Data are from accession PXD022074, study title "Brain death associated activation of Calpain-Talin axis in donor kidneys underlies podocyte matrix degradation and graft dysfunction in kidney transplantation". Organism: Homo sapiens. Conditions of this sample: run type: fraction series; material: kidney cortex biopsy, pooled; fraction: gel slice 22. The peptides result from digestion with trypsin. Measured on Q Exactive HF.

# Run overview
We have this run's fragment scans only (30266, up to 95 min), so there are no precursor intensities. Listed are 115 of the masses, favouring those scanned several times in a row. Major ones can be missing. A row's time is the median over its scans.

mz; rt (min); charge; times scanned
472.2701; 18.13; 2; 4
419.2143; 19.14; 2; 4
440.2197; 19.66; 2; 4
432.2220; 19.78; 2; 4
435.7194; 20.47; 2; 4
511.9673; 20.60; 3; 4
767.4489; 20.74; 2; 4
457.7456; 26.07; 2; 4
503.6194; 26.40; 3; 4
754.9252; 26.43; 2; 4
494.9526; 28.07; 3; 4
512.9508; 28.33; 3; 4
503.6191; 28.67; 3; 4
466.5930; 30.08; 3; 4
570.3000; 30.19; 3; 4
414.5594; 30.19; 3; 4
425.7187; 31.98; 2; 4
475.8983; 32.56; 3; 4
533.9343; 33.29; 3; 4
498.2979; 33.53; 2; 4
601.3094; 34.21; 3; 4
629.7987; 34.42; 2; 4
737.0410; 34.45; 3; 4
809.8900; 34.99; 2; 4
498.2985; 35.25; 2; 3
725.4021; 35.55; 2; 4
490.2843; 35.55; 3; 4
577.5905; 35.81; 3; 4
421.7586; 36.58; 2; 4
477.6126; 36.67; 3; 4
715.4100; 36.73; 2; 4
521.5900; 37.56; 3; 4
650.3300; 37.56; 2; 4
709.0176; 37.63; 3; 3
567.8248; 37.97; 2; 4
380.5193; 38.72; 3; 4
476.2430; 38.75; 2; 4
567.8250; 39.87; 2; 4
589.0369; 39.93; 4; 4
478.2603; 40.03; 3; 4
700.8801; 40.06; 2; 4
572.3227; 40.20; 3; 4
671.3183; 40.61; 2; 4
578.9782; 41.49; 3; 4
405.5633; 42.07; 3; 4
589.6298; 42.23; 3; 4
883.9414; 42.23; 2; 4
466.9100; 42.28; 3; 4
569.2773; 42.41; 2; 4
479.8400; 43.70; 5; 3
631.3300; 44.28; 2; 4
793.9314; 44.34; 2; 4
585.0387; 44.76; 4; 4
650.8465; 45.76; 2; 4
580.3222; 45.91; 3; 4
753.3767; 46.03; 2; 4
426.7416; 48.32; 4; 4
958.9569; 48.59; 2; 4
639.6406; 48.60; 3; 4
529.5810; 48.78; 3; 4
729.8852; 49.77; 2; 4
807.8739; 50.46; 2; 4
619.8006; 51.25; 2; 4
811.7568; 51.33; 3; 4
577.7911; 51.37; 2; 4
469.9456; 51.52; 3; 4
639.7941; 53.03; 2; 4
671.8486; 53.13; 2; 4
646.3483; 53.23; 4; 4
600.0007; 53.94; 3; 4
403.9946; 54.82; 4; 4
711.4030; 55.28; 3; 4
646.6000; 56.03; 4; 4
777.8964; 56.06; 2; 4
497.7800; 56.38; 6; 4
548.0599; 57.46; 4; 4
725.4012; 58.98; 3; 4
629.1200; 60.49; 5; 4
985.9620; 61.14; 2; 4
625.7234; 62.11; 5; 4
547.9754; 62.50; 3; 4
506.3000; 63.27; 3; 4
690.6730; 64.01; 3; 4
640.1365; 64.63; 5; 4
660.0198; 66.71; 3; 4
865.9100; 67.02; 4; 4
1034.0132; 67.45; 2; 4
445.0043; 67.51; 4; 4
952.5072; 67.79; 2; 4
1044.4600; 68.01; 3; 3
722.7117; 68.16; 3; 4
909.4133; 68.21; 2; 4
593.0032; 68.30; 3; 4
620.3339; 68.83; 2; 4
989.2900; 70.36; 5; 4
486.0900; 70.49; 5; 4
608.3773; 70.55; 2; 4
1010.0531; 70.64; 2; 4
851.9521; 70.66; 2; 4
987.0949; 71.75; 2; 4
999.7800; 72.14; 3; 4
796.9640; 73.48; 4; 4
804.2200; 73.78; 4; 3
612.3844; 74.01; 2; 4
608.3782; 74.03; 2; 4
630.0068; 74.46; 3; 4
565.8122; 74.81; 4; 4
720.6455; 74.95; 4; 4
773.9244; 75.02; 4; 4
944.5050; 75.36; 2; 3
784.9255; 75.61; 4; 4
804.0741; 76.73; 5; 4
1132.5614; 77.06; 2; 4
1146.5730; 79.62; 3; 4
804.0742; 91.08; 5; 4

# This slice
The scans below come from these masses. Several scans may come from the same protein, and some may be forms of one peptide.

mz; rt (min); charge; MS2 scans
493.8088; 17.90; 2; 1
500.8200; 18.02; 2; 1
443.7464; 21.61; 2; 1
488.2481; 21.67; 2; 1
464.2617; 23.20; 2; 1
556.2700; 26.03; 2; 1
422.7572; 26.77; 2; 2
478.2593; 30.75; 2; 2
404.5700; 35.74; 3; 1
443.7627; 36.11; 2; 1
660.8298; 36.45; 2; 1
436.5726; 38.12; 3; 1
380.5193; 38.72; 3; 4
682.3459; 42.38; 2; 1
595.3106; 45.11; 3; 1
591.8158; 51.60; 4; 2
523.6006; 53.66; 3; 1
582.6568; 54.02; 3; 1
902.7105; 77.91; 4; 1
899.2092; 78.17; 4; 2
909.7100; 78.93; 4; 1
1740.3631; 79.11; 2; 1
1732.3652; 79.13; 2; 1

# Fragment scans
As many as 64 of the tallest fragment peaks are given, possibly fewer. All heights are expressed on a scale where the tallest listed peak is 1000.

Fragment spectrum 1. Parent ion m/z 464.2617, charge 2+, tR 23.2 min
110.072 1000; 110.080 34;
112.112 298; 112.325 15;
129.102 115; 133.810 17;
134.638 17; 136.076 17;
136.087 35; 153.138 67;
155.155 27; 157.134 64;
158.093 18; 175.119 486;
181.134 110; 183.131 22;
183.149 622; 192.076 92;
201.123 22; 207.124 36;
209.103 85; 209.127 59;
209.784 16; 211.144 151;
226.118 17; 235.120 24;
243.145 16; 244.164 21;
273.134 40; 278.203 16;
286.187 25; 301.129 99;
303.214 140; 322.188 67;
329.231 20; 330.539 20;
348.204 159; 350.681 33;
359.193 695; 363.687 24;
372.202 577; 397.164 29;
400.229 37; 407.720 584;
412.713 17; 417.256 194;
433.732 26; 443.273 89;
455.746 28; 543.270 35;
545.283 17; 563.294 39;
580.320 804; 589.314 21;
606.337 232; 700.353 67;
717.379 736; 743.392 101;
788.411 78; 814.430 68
Annotation: [(110.072, "Imm-H"), (136.076, "Imm-Y"), (158.093, "y1-NH3"), (175.119, "y1"), (183.149, "a2"), (207.124, "internal PH-CO"), (211.144, "b2"), (235.120, "internal PH"), (243.145, "internal NK"), (273.134, "internal HY-CO"), (286.187, "y2-NH3"), (301.129, "internal HY"), (303.214, "y2"), (348.204, "b3"), (350.681, "y5-NH3^2"), (359.193, "y5^2"), (400.229, "y3-NH3"), (407.720, "y6^2"), (417.256, "y3"), (455.746, "parent-NH3^2"), (543.270, "internal HYNK"), (563.294, "y4-NH3"), (580.320, "y4"), (700.353, "y5-NH3"), (717.379, "y5"), (814.430, "y6")]
Top candidate: LPHYNKR [0.99]
Source protein: Histone H2B type F-S (H2BC12L, P57053)

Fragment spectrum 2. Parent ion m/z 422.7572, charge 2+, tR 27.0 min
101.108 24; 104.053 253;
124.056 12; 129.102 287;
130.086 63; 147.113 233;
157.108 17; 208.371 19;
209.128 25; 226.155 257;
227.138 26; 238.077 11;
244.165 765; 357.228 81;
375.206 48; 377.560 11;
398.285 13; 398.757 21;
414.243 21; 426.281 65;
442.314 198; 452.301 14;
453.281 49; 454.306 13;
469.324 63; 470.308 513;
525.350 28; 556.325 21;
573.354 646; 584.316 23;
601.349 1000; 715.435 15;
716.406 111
Annotation: [(101.108, "Imm-K"), (104.053, "Imm-M"), (129.102, "y1-H2O"), (130.086, "y1-NH3"), (147.113, "y1"), (226.155, "y2-H2O"), (227.138, "y2-NH3"), (244.165, "y2"), (357.228, "b3"), (375.206, "y3"), (414.243, "parent-NH3^2"), (442.314, "a4"), (452.301, "b4-H2O"), (453.281, "b4-NH3"), (470.308, "b4"), (573.354, "a5"), (601.349, "b5")]
Top candidate: RVTIMPK [0.98]
Source protein: Histone H3.3 (H3-3A, P84243) (or a close relative)

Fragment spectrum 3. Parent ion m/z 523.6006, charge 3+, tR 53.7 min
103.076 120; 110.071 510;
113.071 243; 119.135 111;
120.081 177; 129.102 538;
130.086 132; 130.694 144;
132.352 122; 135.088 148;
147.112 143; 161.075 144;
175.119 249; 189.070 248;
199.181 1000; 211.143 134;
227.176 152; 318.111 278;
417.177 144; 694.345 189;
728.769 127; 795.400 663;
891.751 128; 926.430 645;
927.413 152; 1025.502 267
Annotation: [(120.081, "Imm-F"), (161.075, "internal GM-CO"), (175.119, "y1"), (189.070, "internal GM"), (199.181, "a2"), (227.176, "b2"), (318.111, "internal GME"), (417.177, "internal GMEV"), (694.345, "y5"), (795.400, "y6"), (926.430, "y7"), (1025.502, "y8")]
Top candidate: ILGMEVMTFKEDR [0.99]
Source protein: Glyoxalase domain-containing protein 5 (GLOD5, A6NK44)

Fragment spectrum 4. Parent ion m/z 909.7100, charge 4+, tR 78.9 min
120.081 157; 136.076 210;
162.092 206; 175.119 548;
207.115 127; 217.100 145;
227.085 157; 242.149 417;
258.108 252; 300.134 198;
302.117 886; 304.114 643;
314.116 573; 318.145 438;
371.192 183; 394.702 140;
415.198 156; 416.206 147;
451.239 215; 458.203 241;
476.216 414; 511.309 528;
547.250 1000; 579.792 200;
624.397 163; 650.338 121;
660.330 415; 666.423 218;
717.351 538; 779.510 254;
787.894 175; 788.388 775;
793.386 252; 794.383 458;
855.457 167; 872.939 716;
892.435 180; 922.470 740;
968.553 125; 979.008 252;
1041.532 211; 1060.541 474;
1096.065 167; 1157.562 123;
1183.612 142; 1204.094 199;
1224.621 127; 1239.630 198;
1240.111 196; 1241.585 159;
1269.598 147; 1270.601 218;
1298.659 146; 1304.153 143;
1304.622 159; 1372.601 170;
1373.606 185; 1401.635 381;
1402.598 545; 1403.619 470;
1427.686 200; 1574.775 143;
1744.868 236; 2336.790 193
Annotation: [(120.081, "Imm-F"), (136.076, "Imm-Y"), (162.092, "a1"), (175.119, "y1"), (242.149, "internal LQ"), (258.108, "internal QE"), (300.134, "b2-H2O"), (318.145, "b2"), (371.192, "internal LQE"), (458.203, "b4-H2O"), (476.216, "b4"), (511.309, "y4"), (547.250, "b5"), (624.397, "y5"), (660.330, "b6"), (717.351, "b7"), (787.894, "y13^2"), (788.388, "b8"), (855.457, "y7"), (872.939, "y15^2"), (922.470, "y16^2"), (968.553, "y8"), (979.008, "y17^2"), (1060.541, "y18^2"), (1096.065, "y19^2"), (1204.094, "y21^2"), (1239.630, "y22^2"), (1298.659, "y11"), (1304.153, "y23^2"), (1427.686, "y12"), (1574.775, "y13"), (1744.868, "y15")]
Top candidate: [+42.0106]-FQSAAIGALQEASEAYLVGLFEDTNLC[+57.0215]AIHAKR [0.85]; alternatively something else [0.15]
Source protein: Histone H3.3 (H3-3A, P84243)

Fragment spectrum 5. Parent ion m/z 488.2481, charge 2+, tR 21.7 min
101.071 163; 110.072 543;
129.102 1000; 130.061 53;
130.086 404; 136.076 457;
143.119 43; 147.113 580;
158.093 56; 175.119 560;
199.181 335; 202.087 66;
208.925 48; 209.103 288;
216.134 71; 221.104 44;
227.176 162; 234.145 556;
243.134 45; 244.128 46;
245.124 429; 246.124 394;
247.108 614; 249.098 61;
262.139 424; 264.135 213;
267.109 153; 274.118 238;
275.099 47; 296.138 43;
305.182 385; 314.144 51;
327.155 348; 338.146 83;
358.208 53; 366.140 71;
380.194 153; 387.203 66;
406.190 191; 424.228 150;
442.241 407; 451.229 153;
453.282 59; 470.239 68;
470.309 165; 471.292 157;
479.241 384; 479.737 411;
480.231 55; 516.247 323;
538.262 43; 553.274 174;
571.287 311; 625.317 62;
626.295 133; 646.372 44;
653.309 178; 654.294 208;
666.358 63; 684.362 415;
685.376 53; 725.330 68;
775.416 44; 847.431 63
Annotation: [(101.071, "a1"), (110.072, "Imm-H"), (129.102, "y1-H2O"), (130.086, "y1-NH3"), (136.076, "Imm-Y"), (147.113, "y1"), (209.103, "internal HA"), (216.134, "y2-H2O"), (234.145, "y2"), (243.134, "internal LE"), (249.098, "internal EH-H2O"), (264.135, "a2"), (267.109, "internal EH"), (274.118, "b2-H2O"), (275.099, "b2-NH3"), (296.138, "internal HAS"), (305.182, "y3"), (327.155, "b5-H2O^2"), (338.146, "internal EHA"), (380.194, "internal LEH"), (387.203, "b3-H2O"), (406.190, "b7-H2O^2"), (424.228, "y4-H2O"), (442.241, "y4"), (451.229, "internal LEHA"), (479.241, "parent-H2O^2"), (479.737, "parent-NH3^2"), (516.247, "b4-H2O"), (553.274, "y5-H2O"), (571.287, "y5"), (653.309, "b5-H2O"), (654.294, "b5-NH3"), (666.358, "y6-H2O"), (684.362, "y6"), (725.330, "b6-NH3"), (847.431, "y7")]
Top candidate: QYLEHASK [0.99]
Source protein: Trafficking protein particle complex subunit 6B (TRAPPC6B, Q86SZ2)

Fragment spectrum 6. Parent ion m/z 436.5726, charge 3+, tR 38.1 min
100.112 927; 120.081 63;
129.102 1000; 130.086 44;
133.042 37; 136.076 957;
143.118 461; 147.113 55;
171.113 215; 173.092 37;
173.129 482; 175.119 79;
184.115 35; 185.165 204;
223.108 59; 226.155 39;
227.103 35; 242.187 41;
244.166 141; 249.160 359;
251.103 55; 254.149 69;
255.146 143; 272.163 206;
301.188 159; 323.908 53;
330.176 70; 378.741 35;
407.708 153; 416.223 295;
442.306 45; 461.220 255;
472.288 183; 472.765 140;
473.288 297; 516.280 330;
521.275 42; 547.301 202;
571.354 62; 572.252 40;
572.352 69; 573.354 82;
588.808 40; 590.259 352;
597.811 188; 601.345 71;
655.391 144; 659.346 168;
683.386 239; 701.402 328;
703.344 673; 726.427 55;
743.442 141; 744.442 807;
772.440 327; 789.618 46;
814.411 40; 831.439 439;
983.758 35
Annotation: [(129.102, "y1-H2O"), (130.086, "y1-NH3"), (133.042, "Imm-C(cam)"), (136.076, "Imm-Y"), (147.113, "y1"), (226.155, "y2-H2O"), (244.166, "y2"), (249.160, "a2"), (301.188, "y3"), (407.708, "y7-NH3^2"), (416.223, "y7^2"), (461.220, "y4"), (472.765, "y8^2"), (516.280, "y9^2"), (572.252, "y5-H2O"), (588.808, "y10-H2O^2"), (590.259, "y5"), (597.811, "y10^2"), (703.344, "y6"), (814.411, "y7-NH3"), (831.439, "y7")]
Top candidate: IYSLKIEC[+57.0215]GPK [0.99]
Source protein: Ubiquitin-conjugating enzyme E2 variant 1 (UBE2V1, Q13404)

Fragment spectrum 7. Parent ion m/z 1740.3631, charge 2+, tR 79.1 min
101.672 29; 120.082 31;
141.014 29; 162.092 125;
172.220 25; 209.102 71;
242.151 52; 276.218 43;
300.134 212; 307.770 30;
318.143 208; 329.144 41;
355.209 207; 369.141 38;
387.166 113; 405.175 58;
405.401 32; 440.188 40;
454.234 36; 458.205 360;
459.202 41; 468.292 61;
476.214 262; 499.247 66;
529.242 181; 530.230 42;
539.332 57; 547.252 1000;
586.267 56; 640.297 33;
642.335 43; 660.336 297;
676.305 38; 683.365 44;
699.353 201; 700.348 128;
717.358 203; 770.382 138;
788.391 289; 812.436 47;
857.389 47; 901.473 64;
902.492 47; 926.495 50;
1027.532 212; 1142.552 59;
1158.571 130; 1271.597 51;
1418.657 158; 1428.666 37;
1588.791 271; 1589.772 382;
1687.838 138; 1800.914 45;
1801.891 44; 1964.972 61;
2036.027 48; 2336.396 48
Relative to scan 4, this peptide measures about 156.10 Da lighter. Recurring here: that scan's b2, b4, b5, b6, b7 and b8. Moved by the same mass: that scan's y4 to 355.209 (y3 here), y5 to 468.292 (y4 here), y7 to 699.353 (y6 here), y8 to 812.436 (y7 here), y11 to 1142.552 (y10 here).
Annotation: [(120.082, "Imm-F"), (162.092, "a1"), (209.102, "internal HA"), (242.151, "internal LQ"), (300.134, "b2-H2O"), (318.143, "b2"), (329.144, "internal QEA"), (355.209, "y3"), (387.166, "b3-H2O"), (405.175, "b3"), (458.205, "b4-H2O"), (459.202, "internal NLC[+57.0215]A"), (468.292, "y4"), (476.214, "b4"), (529.242, "b5-H2O"), (530.230, "b5-NH3"), (539.332, "y5"), (547.252, "b5"), (642.335, "b6-H2O"), (660.336, "b6"), (699.353, "y6"), (717.358, "b7"), (770.382, "b8-H2O"), (788.391, "b8"), (812.436, "y7"), (901.473, "b9"), (926.495, "y8"), (1027.532, "y9"), (1142.552, "y10"), (1158.571, "b11"), (1271.597, "y11"), (1418.657, "y12"), (1428.666, "b14-NH3"), (1588.791, "y14"), (1687.838, "y15"), (1800.914, "y16")]
Top candidate: [+42.0106]-FQSAAIGALQEASEAYLVGLFEDTNLC[+57.0215]AIHAK [0.90]
Source protein: Histone H3.3 (H3-3A, P84243)

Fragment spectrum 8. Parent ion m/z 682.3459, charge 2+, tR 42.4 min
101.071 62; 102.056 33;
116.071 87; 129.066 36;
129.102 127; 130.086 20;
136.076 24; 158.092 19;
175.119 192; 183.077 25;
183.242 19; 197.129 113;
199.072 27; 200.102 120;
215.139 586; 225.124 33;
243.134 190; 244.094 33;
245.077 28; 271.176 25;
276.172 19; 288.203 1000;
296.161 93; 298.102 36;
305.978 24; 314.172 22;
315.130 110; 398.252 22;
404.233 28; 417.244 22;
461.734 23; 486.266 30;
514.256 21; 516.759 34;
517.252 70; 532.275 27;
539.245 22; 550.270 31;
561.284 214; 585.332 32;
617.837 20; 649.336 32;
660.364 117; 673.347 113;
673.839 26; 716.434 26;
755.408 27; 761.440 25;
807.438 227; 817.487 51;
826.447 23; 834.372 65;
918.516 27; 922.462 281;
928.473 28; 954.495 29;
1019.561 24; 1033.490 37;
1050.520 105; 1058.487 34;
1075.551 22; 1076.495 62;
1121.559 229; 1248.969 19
Annotation: [(101.071, "Imm-Q"), (102.056, "a1"), (158.092, "y1-NH3"), (175.119, "y1"), (200.102, "internal AQ"), (215.139, "a2"), (225.124, "b2-H2O"), (243.134, "b2"), (244.094, "internal QD"), (245.077, "internal T[+27.9949]D"), (271.176, "y2-NH3"), (276.172, "internal FK"), (288.203, "y2"), (296.161, "b3-H2O"), (314.172, "b3"), (315.130, "internal AQD"), (461.734, "y7^2"), (514.256, "y4-H2O"), (516.759, "y8-H2O^2"), (517.252, "y8-NH3^2"), (532.275, "y4"), (539.245, "b5-H2O"), (561.284, "y9^2"), (660.364, "y5"), (673.347, "parent-H2O^2"), (673.839, "parent-NH3^2"), (807.438, "y6"), (922.462, "y7"), (1033.490, "y8-NH3"), (1050.520, "y8"), (1058.487, "b9-H2O"), (1076.495, "b9"), (1121.559, "y9")]
Top candidate: EIAQDFKT[+27.9949]DLR [0.90]
Source protein: Histone H3.3 (H3-3A, P84243) (or a close relative)

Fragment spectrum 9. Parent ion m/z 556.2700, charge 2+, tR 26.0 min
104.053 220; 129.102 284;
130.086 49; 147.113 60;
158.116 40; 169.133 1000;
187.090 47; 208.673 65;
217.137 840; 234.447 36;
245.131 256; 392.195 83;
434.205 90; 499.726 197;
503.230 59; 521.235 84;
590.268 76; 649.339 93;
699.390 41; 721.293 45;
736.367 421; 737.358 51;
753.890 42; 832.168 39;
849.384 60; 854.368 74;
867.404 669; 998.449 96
Annotation: [(104.053, "Imm-M"), (129.102, "y1-H2O"), (130.086, "y1-NH3"), (147.113, "y1"), (217.137, "a2"), (245.131, "b2"), (392.195, "y3"), (434.205, "y7^2"), (499.726, "y8^2"), (503.230, "y4-H2O"), (521.235, "y4"), (736.367, "y6"), (867.404, "y7"), (998.449, "y8")]
Top candidate: LMMSKENMK [0.99]
Source protein: Ubiquitin-conjugating enzyme E2 variant 1 (UBE2V1, Q13404) (or a close relative)

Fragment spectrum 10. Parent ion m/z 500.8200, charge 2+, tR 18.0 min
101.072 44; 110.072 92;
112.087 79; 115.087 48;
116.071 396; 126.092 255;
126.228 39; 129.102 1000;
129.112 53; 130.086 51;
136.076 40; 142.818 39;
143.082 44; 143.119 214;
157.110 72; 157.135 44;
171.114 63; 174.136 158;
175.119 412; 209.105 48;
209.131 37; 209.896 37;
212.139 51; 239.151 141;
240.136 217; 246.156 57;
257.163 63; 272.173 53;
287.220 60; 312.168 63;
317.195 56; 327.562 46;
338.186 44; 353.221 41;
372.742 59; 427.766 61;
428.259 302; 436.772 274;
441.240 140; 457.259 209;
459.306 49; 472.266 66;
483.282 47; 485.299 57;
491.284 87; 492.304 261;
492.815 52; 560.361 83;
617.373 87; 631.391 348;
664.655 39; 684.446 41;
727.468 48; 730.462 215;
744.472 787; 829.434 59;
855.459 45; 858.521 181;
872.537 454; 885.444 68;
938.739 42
Annotation: [(101.072, "Imm-Q"), (112.087, "Imm-R-NH3"), (115.087, "internal AA-CO"), (143.082, "internal AA"), (157.110, "y1-H2O"), (175.119, "y1"), (212.139, "b4-H2O^2"), (239.151, "b2-H2O"), (240.136, "b2-NH3"), (246.156, "y2"), (257.163, "b2"), (317.195, "y3"), (353.221, "b3-NH3"), (372.742, "y7^2"), (427.766, "y8-H2O^2"), (428.259, "y8-NH3^2"), (436.772, "y8^2"), (459.306, "y4"), (492.304, "parent-NH3^2"), (560.361, "y5"), (631.391, "y6"), (684.446, "b6"), (744.472, "y7"), (872.537, "y8")]
Top candidate: KQLATK[+14.0157]AAR [0.90]
Source protein: Histone H3.3 (H3-3A, P84243) (or a close relative)

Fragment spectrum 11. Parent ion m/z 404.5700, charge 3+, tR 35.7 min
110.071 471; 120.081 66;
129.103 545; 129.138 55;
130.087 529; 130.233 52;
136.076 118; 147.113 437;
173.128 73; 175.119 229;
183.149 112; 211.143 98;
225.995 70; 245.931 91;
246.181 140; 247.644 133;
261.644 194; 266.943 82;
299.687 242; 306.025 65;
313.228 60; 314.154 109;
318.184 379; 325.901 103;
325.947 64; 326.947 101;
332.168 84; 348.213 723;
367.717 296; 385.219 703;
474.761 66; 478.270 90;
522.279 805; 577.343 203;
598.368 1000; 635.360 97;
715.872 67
Annotation: [(110.071, "Imm-H"), (129.103, "y1-H2O"), (130.087, "y1-NH3"), (147.113, "y1"), (246.181, "y2"), (261.644, "b4^2"), (318.184, "b5^2"), (367.717, "b6^2"), (385.219, "b3"), (474.761, "b8-H2O^2"), (478.270, "y4"), (522.279, "b4"), (577.343, "y5"), (635.360, "b5")]
Top candidate: RLDHIVMTVK [0.99]
Source protein: Glyoxalase domain-containing protein 5 (GLOD5, A6NK44)

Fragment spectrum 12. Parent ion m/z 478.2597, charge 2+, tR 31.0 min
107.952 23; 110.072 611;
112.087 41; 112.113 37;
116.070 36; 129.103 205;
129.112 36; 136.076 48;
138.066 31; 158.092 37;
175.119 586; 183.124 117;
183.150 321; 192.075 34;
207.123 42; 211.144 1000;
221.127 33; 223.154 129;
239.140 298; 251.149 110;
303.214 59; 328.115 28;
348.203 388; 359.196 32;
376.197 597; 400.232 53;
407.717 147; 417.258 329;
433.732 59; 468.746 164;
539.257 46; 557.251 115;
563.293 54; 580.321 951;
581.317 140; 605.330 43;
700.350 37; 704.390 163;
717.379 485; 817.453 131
Against scan 1, this peptide measures about 28.00 Da heavier. Shared peaks include scan 1's y1, y2, y3, y4, y5, y5^2 and y6^2. Moved by the same mass: that scan's b2 to 239.140, b3 to 376.197.
Annotation: [(110.072, "Imm-H"), (112.087, "Imm-R-NH3"), (129.112, "Imm-R"), (136.076, "Imm-Y"), (158.092, "y1-NH3"), (175.119, "y1"), (211.144, "a2"), (221.127, "b2-H2O"), (239.140, "b2"), (303.214, "y2"), (348.203, "a3"), (359.196, "y5^2"), (376.197, "b3"), (400.232, "y3-NH3"), (407.717, "y6^2"), (417.258, "y3"), (539.257, "b4"), (563.293, "y4-NH3"), (580.321, "y4"), (700.350, "y5-NH3"), (717.379, "y5")]
Top candidate: [+27.9949]-LPHYNKR [0.90]
Source protein: Histone H2B type F-S (H2BC12L, P57053)

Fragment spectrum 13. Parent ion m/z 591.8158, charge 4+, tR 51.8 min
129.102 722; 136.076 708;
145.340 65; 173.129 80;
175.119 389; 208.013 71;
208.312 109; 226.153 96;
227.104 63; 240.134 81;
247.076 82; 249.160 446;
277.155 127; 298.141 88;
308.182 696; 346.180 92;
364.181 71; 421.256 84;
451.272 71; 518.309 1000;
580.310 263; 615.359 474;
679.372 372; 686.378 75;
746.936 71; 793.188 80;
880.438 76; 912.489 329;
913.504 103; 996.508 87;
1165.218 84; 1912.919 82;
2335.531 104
Annotation: [(136.076, "Imm-Y"), (175.119, "y1"), (226.153, "internal PK"), (227.104, "internal PE"), (249.160, "a2"), (277.155, "b2"), (298.141, "internal PEA"), (308.182, "y5^2"), (346.180, "b3-H2O"), (364.181, "b3"), (421.256, "y3"), (518.309, "y4"), (615.359, "y5"), (679.372, "y12^2"), (880.438, "y15^2"), (912.489, "y8")]
Top candidate: IYSLKIEC[+57.0215]GPKYPEAPPFVR [0.90]
Source protein: Ubiquitin-conjugating enzyme E2 variant 1 (UBE2V1, Q13404)

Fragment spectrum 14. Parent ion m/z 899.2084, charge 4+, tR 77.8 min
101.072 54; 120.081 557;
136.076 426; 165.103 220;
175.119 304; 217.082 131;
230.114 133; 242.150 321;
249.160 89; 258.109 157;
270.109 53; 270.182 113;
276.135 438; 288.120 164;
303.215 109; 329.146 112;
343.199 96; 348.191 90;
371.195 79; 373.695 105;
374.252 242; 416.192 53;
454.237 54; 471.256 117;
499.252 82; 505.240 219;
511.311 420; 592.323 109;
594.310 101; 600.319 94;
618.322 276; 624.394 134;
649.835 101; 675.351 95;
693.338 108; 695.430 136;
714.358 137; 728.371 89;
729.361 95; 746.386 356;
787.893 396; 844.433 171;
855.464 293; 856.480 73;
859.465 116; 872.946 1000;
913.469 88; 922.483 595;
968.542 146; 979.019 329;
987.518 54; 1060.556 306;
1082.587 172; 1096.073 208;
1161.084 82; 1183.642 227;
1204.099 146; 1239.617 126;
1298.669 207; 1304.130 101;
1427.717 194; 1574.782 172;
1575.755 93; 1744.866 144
Compared with scan 4, this peptide measures about 42.01 Da lighter. Shared peaks include scan 4's y15^2, y16^2, y17^2, y18^2, y19^2, y21^2, y22^2 and y23^2. Shifted by that mass: that scan's b2 to 276.135, b5 to 505.240, b6 to 618.322, b7 to 675.351, b8 to 746.386.
Annotation: [(101.072, "Imm-Q"), (120.081, "Imm-F"), (136.076, "Imm-Y"), (175.119, "y1"), (217.082, "internal SE"), (230.114, "internal SAA"), (242.150, "internal LQ"), (258.109, "internal QE"), (270.109, "internal EAS-H2O"), (270.182, "internal LVG"), (276.135, "b2"), (288.120, "internal EAS"), (303.215, "y2"), (329.146, "internal QEA"), (343.199, "internal SAAI"), (348.191, "internal AYL"), (371.195, "internal LQE"), (374.252, "y3"), (416.192, "b4-H2O"), (505.240, "b5"), (511.311, "y4"), (592.323, "y10^2"), (600.319, "b6-H2O"), (618.322, "b6"), (624.394, "y5"), (649.835, "y11^2"), (675.351, "b7"), (695.430, "y6"), (714.358, "y12^2"), (728.371, "b8-H2O"), (729.361, "b8-NH3"), (746.386, "b8"), (787.893, "y13^2"), (844.433, "y14^2"), (855.464, "y7"), (859.465, "b9"), (872.946, "y15^2"), (913.469, "y16-H2O^2"), (922.483, "y16^2"), (968.542, "y8"), (979.019, "y17^2"), (987.518, "b10"), (1060.556, "y18^2"), (1082.587, "y9"), (1096.073, "y19^2"), (1183.642, "y10"), (1204.099, "y21^2"), (1239.617, "y22^2"), (1298.669, "y11"), (1304.130, "y23^2"), (1427.717, "y12"), (1574.782, "y13"), (1744.866, "y15")]
Top candidate: FQSAAIGALQEASEAYLVGLFEDTNLC[+57.0215]AIHAKR [0.99]
Source protein: Histone H3.3 (H3-3A, P84243)

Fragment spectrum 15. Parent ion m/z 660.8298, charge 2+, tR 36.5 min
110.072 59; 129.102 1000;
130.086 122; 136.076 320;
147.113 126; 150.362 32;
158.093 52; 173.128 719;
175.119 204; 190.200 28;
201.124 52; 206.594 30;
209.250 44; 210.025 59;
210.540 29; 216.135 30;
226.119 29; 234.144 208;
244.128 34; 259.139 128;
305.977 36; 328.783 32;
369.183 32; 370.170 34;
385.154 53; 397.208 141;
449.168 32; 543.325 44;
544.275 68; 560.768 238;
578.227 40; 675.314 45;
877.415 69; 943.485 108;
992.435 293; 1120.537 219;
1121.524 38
Annotation: [(129.102, "y1-H2O"), (130.086, "y1-NH3"), (136.076, "Imm-Y"), (147.113, "y1"), (173.128, "a2"), (201.124, "b2"), (216.135, "y2-H2O"), (234.144, "y2"), (244.128, "internal KD"), (397.208, "y3"), (449.168, "internal DTTM"), (544.275, "y4"), (560.768, "y9^2"), (675.314, "y5"), (877.415, "y7"), (992.435, "y8"), (1120.537, "y9")]
Top candidate: SIKDTTMFYSK [0.99]
Source protein: Glyoxalase domain-containing protein 5 (GLOD5, A6NK44)

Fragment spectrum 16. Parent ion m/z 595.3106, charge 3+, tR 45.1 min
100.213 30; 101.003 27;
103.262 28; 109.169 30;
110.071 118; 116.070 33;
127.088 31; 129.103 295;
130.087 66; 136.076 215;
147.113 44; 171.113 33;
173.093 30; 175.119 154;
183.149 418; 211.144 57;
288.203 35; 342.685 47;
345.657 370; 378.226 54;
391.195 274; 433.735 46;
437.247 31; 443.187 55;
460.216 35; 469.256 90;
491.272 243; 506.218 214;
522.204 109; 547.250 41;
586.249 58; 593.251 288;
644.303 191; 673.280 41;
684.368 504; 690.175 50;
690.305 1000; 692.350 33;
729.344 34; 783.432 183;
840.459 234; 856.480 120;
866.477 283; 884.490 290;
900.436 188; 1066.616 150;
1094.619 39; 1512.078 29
Annotation: [(171.113, "b2"), (175.119, "y1"), (183.149, "internal PI-CO"), (211.144, "internal PI"), (342.685, "b6^2"), (345.657, "y6^2"), (391.195, "y3"), (433.735, "b8-H2O^2"), (491.272, "b9^2"), (506.218, "y4"), (593.251, "y5"), (673.280, "y6-NH3"), (684.368, "b6"), (690.305, "y6"), (783.432, "b7"), (866.477, "b8-H2O"), (884.490, "b8"), (900.436, "y8"), (1094.619, "b10")]
Top candidate: IGRIEDVTPIPSDS[+27.9949]TR [0.60]; alternatively IGRIEDVTPIPSDST[+27.9949]R [0.25]
The site of the modification is ambiguous.
Source protein: Small ribosomal subunit protein uS11 (RPS14, P62263)

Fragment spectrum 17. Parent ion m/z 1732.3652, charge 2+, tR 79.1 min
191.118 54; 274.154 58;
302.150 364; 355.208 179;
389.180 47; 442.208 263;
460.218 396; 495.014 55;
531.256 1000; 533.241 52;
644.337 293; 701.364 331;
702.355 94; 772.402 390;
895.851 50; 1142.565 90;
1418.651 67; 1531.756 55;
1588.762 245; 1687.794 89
Annotation: [(274.154, "a2"), (302.150, "b2"), (355.208, "y3"), (389.180, "b3"), (442.208, "b4-H2O"), (460.218, "b4"), (531.256, "b5"), (644.337, "b6"), (701.364, "b7"), (772.402, "b8"), (1142.565, "b11"), (1418.651, "y12"), (1531.756, "y13"), (1588.762, "y14")]
Top candidate: [+26.0157]-FQSAAIGALQEASEAYLVGLFEDTNLC[+57.0215]AIHAK [0.40]; alternatively something else [0.60]
Source protein: Histone H3.3 (H3-3A, P84243), if the peptide is right

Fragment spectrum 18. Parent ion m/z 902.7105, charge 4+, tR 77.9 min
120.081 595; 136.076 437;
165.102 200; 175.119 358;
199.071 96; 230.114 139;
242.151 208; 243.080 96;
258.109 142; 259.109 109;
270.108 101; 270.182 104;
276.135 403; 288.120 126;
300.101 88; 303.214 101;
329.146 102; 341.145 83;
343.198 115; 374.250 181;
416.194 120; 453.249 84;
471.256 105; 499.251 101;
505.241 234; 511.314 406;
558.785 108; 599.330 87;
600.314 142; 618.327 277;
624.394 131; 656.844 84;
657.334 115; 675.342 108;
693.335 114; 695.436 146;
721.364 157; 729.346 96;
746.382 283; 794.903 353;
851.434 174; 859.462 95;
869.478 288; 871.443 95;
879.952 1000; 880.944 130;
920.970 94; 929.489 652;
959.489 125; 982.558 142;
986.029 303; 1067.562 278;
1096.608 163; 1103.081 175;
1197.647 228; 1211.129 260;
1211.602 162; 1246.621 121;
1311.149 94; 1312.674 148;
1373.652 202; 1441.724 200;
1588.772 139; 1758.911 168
Relative to scan 14, the neutral mass is about 14.01 Da heavier. Recurring here: scan 14's b8, b9, y1, y2, y3, y4, y5 and y6. Shifted by that mass, divided by the ion's charge: scan 14's y7 to 869.478, y8 to 982.558, y9 to 1096.608, y10 to 1197.647, y10^2 to 599.330.
Annotation: [(120.081, "Imm-F"), (136.076, "Imm-Y"), (175.119, "y1"), (230.114, "internal SAA"), (242.151, "internal LQ"), (258.109, "internal QE"), (259.109, "b2-NH3"), (270.108, "internal EAS-H2O"), (270.182, "internal LVG"), (276.135, "b2"), (288.120, "internal EAS"), (303.214, "y2"), (329.146, "internal QEA"), (343.198, "internal SAAI"), (374.250, "y3"), (416.194, "b4-H2O"), (505.241, "b5"), (511.314, "y4"), (599.330, "y10^2"), (600.314, "b6-H2O"), (618.327, "b6"), (624.394, "y5"), (656.844, "y11^2"), (657.334, "b7-H2O"), (675.342, "b7"), (695.436, "y6"), (721.364, "y12^2"), (729.346, "b8-NH3"), (746.382, "b8"), (794.903, "y13^2"), (851.434, "y14^2"), (859.462, "b9"), (869.478, "y7"), (871.443, "y15-NH3^2"), (879.952, "y15^2"), (920.970, "y16-NH3^2"), (929.489, "y16^2"), (982.558, "y8"), (986.029, "y17^2"), (1067.562, "y18^2"), (1096.608, "y9"), (1103.081, "y19^2"), (1197.647, "y10"), (1211.129, "y21^2"), (1246.621, "y22^2"), (1311.149, "y23^2"), (1312.674, "y11"), (1441.724, "y12"), (1588.772, "y13"), (1758.911, "y15")]
Top candidate: FQSAAIGALQEASEAYLVGLFEDTNLC[+71.0371]AIHAKR [0.90]
Source protein: Histone H3.3 (H3-3A, P84243)

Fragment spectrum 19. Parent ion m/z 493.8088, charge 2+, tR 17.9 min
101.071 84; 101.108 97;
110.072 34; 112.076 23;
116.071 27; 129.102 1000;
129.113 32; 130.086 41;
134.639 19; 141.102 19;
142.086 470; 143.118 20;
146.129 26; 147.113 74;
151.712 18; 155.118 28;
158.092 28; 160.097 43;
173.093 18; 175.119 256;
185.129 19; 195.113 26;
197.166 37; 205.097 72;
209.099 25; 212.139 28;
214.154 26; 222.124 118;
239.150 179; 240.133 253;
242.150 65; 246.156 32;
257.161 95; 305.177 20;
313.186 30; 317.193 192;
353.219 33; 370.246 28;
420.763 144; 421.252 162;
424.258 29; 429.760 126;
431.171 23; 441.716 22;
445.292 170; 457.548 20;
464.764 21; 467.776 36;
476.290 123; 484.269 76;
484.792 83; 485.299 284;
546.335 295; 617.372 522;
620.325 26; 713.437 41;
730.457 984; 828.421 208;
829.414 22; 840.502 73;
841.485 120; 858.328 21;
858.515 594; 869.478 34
Relative to scan 10, the neutral mass is about 14.02 Da lighter. Recurring here: that scan's b2, y1, y2 and y3. Shifted by that mass: that scan's y4 to 445.292, y5 to 546.335, y6 to 617.372, y7 to 730.457, y8 to 858.515.
Annotation: [(101.071, "Imm-Q"), (101.108, "a1"), (129.113, "Imm-R"), (158.092, "y1-NH3"), (173.093, "internal AT"), (175.119, "y1"), (185.129, "internal LA"), (212.139, "b4-H2O^2"), (214.154, "internal QL-CO"), (239.150, "b2-H2O"), (240.133, "b2-NH3"), (242.150, "internal QL"), (246.156, "y2"), (257.161, "b2"), (313.186, "internal QLA"), (317.193, "y3"), (353.219, "b3-NH3"), (370.246, "b3"), (421.252, "y8-NH3^2"), (424.258, "b4-NH3"), (429.760, "y8^2"), (445.292, "y4"), (485.299, "parent-NH3^2"), (546.335, "y5"), (617.372, "y6"), (730.457, "y7"), (840.502, "y8-H2O"), (841.485, "y8-NH3"), (858.515, "y8")]
Top candidate: KQLATKAAR [0.99]
Source protein: Histone H3.3 (H3-3A, P84243) (or a close relative)

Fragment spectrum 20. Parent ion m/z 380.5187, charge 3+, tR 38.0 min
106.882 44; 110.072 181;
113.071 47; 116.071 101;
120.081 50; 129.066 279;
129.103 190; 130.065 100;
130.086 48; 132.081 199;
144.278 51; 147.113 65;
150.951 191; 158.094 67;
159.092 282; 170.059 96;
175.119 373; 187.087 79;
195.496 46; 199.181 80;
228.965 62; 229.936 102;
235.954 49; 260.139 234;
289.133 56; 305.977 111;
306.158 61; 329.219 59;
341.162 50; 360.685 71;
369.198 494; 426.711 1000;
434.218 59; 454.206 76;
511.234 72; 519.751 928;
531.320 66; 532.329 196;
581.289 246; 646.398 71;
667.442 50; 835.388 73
Annotation: [(120.081, "Imm-F"), (158.094, "y1-NH3"), (159.092, "Imm-W"), (175.119, "y1"), (260.139, "a2"), (289.133, "y2-NH3"), (306.158, "y2"), (360.685, "y5-NH3^2"), (369.198, "y5^2"), (426.711, "y6^2"), (434.218, "y3"), (511.234, "y7-NH3^2"), (519.751, "y7^2"), (581.289, "y4"), (835.388, "y6-NH3")]
Top candidate: TWDRFQMR [0.99]
Source protein: Small ribosomal subunit protein uS10 (RPS20, P60866)

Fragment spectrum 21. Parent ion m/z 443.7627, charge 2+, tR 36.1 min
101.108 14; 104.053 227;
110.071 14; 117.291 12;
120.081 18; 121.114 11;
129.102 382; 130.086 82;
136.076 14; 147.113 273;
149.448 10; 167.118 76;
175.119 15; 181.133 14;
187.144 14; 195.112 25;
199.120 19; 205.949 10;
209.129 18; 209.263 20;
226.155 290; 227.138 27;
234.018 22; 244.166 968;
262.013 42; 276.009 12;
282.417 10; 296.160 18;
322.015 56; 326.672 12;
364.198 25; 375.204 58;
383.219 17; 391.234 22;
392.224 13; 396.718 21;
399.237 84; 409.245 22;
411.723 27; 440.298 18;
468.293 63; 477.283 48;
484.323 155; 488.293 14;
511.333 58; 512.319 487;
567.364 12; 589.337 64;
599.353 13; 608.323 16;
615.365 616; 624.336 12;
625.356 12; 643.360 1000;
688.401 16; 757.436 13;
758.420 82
Relative to scan 2, the neutral mass is about 42.01 Da heavier. The peaks in common include scan 2's y1, y2 and y3. Moved by the same mass: that scan's b3 to 399.237, b4 to 512.319, b5 to 643.360.
Annotation: [(101.108, "Imm-K"), (104.053, "Imm-M"), (129.102, "y1-H2O"), (130.086, "y1-NH3"), (147.113, "y1"), (199.120, "b1"), (226.155, "y2-H2O"), (227.138, "y2-NH3"), (244.166, "y2"), (375.204, "y3"), (399.237, "b3"), (484.323, "a4"), (488.293, "y4"), (512.319, "b4"), (589.337, "y5"), (615.365, "a5"), (625.356, "b5-H2O"), (643.360, "b5"), (688.401, "y6")]
Top candidate: [+42.0106]-RVTIMPK [0.85]; alternatively something else [0.15]
Source protein: Histone H3.3 (H3-3A, P84243) (or a close relative)

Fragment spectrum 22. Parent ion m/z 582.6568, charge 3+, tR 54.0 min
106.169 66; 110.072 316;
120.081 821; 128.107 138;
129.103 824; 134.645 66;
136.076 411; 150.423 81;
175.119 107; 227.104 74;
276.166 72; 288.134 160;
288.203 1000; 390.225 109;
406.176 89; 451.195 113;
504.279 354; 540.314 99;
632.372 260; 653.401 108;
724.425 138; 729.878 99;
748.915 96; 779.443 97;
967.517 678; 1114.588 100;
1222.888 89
Annotation: [(120.081, "Imm-F"), (128.107, "a1"), (175.119, "y1"), (288.203, "y2"), (390.225, "y6^2"), (504.279, "y4"), (540.314, "b4"), (632.372, "y5"), (653.401, "b5"), (724.425, "b6"), (729.878, "b12^2"), (779.443, "y6"), (967.517, "b8"), (1114.588, "b9")]
Top candidate: [+42.0106]-LVREIAQDFKTDLR [0.80]; alternatively something else [0.20]
Source protein: Histone H3.3 (H3-3A, P84243) (or a close relative), if the peptide is right

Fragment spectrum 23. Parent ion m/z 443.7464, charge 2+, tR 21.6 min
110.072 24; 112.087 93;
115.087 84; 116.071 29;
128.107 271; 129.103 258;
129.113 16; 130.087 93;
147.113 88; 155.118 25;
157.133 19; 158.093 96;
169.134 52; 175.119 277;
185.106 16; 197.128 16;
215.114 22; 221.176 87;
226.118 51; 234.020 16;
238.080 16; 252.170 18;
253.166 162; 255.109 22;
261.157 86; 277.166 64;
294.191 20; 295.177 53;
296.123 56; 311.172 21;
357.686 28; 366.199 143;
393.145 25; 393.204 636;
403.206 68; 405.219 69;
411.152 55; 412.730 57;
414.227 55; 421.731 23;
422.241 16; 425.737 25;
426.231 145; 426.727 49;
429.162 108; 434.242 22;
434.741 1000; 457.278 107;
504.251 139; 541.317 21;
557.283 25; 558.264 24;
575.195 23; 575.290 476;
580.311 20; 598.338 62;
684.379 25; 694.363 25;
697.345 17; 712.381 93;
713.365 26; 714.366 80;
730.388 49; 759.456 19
Annotation: [(112.087, "Imm-R-NH3"), (128.107, "a1"), (129.113, "Imm-R"), (158.093, "y1-NH3"), (175.119, "y1"), (294.191, "b2-H2O"), (295.177, "b2-NH3"), (357.686, "y7-NH3^2"), (366.199, "y7^2"), (403.206, "y4"), (434.741, "parent-H2O^2"), (504.251, "y5"), (541.317, "b5"), (557.283, "y6-H2O"), (558.264, "y6-NH3"), (575.290, "y6"), (580.311, "b6-H2O"), (598.338, "b6"), (684.379, "a7"), (694.363, "b7-H2O"), (712.381, "b7"), (714.366, "y7-NH3")]
Top candidate: [+42.0106]-LRATGGNR [0.85]; alternatively something else [0.15]
Source protein: Small ribosomal subunit protein uS11 (RPS14, P62263)

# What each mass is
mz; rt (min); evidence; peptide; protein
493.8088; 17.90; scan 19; KQLATKAAR; H3-3A (or a close relative)
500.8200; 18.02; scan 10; KQLATK[+14.0157]AAR; H3-3A (or a close relative)
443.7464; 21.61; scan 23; [+42.0106]-LRATGGNR; RPS14
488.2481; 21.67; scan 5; QYLEHASK; TRAPPC6B
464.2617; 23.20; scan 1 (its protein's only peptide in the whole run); LPHYNKR; H2BC12L (rests on one peptide)
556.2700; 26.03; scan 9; LMMSKENMK; UBE2V1 (or a close relative)
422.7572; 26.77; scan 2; RVTIMPK; H3-3A (or a close relative)
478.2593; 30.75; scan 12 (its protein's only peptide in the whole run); [+27.9949]-LPHYNKR; H2BC12L (rests on one peptide)
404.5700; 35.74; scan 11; RLDHIVMTVK; GLOD5
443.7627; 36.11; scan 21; [+42.0106]-RVTIMPK; H3-3A (or a close relative)
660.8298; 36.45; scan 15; SIKDTTMFYSK; GLOD5
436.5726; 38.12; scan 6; IYSLKIEC[+57.0215]GPK; UBE2V1
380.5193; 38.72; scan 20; TWDRFQMR; RPS20
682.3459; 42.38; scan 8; EIAQDFKT[+27.9949]DLR; H3-3A (or a close relative)
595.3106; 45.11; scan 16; IGRIEDVTPIPSDS[+27.9949]TR (site uncertain); RPS14
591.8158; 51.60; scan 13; IYSLKIEC[+57.0215]GPKYPEAPPFVR; UBE2V1
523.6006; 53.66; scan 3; ILGMEVMTFKEDR; GLOD5
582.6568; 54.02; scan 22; [+42.0106]-LVREIAQDFKTDLR (uncertain); H3-3A (or a close relative), if the peptide is right
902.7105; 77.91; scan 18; FQSAAIGALQEASEAYLVGLFEDTNLC[+71.0371]AIHAKR; H3-3A
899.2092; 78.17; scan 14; FQSAAIGALQEASEAYLVGLFEDTNLC[+57.0215]AIHAKR; H3-3A
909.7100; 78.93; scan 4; [+42.0106]-FQSAAIGALQEASEAYLVGLFEDTNLC[+57.0215]AIHAKR; H3-3A
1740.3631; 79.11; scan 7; [+42.0106]-FQSAAIGALQEASEAYLVGLFEDTNLC[+57.0215]AIHAK; H3-3A
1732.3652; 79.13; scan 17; [+26.0157]-FQSAAIGALQEASEAYLVGLFEDTNLC[+57.0215]AIHAK (only a guess); H3-3A, if the peptide is right

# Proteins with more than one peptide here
- Scans 2, 4, 7, 8, 10, 14, 18, 19 and 21: 5 peptides of Histone H3.3 (H3-3A, P84243). These scans cover residues 19-27 and 74-123 of its 136 residues. 3 of the peptides could also come from a close relative. Scans 17 and 22 may belong here too.
- Scans 3, 11 and 15: 3 peptides of Glyoxalase domain-containing protein 5 (GLOD5, A6NK44). These scans cover residues 37-70 of its 160 residues.
- Scans 6, 9 and 13: 3 peptides of Ubiquitin-conjugating enzyme E2 variant 1 (UBE2V1, Q13404). These scans cover residues 64-83 and 127-135 of its 147 residues. 1 of the peptides could also come from a close relative.
- Scans 16 and 23: 2 peptides of Small ribosomal subunit protein uS11 (RPS14, P62263). These scans cover residues 97-104 and 126-141 of its 151 residues.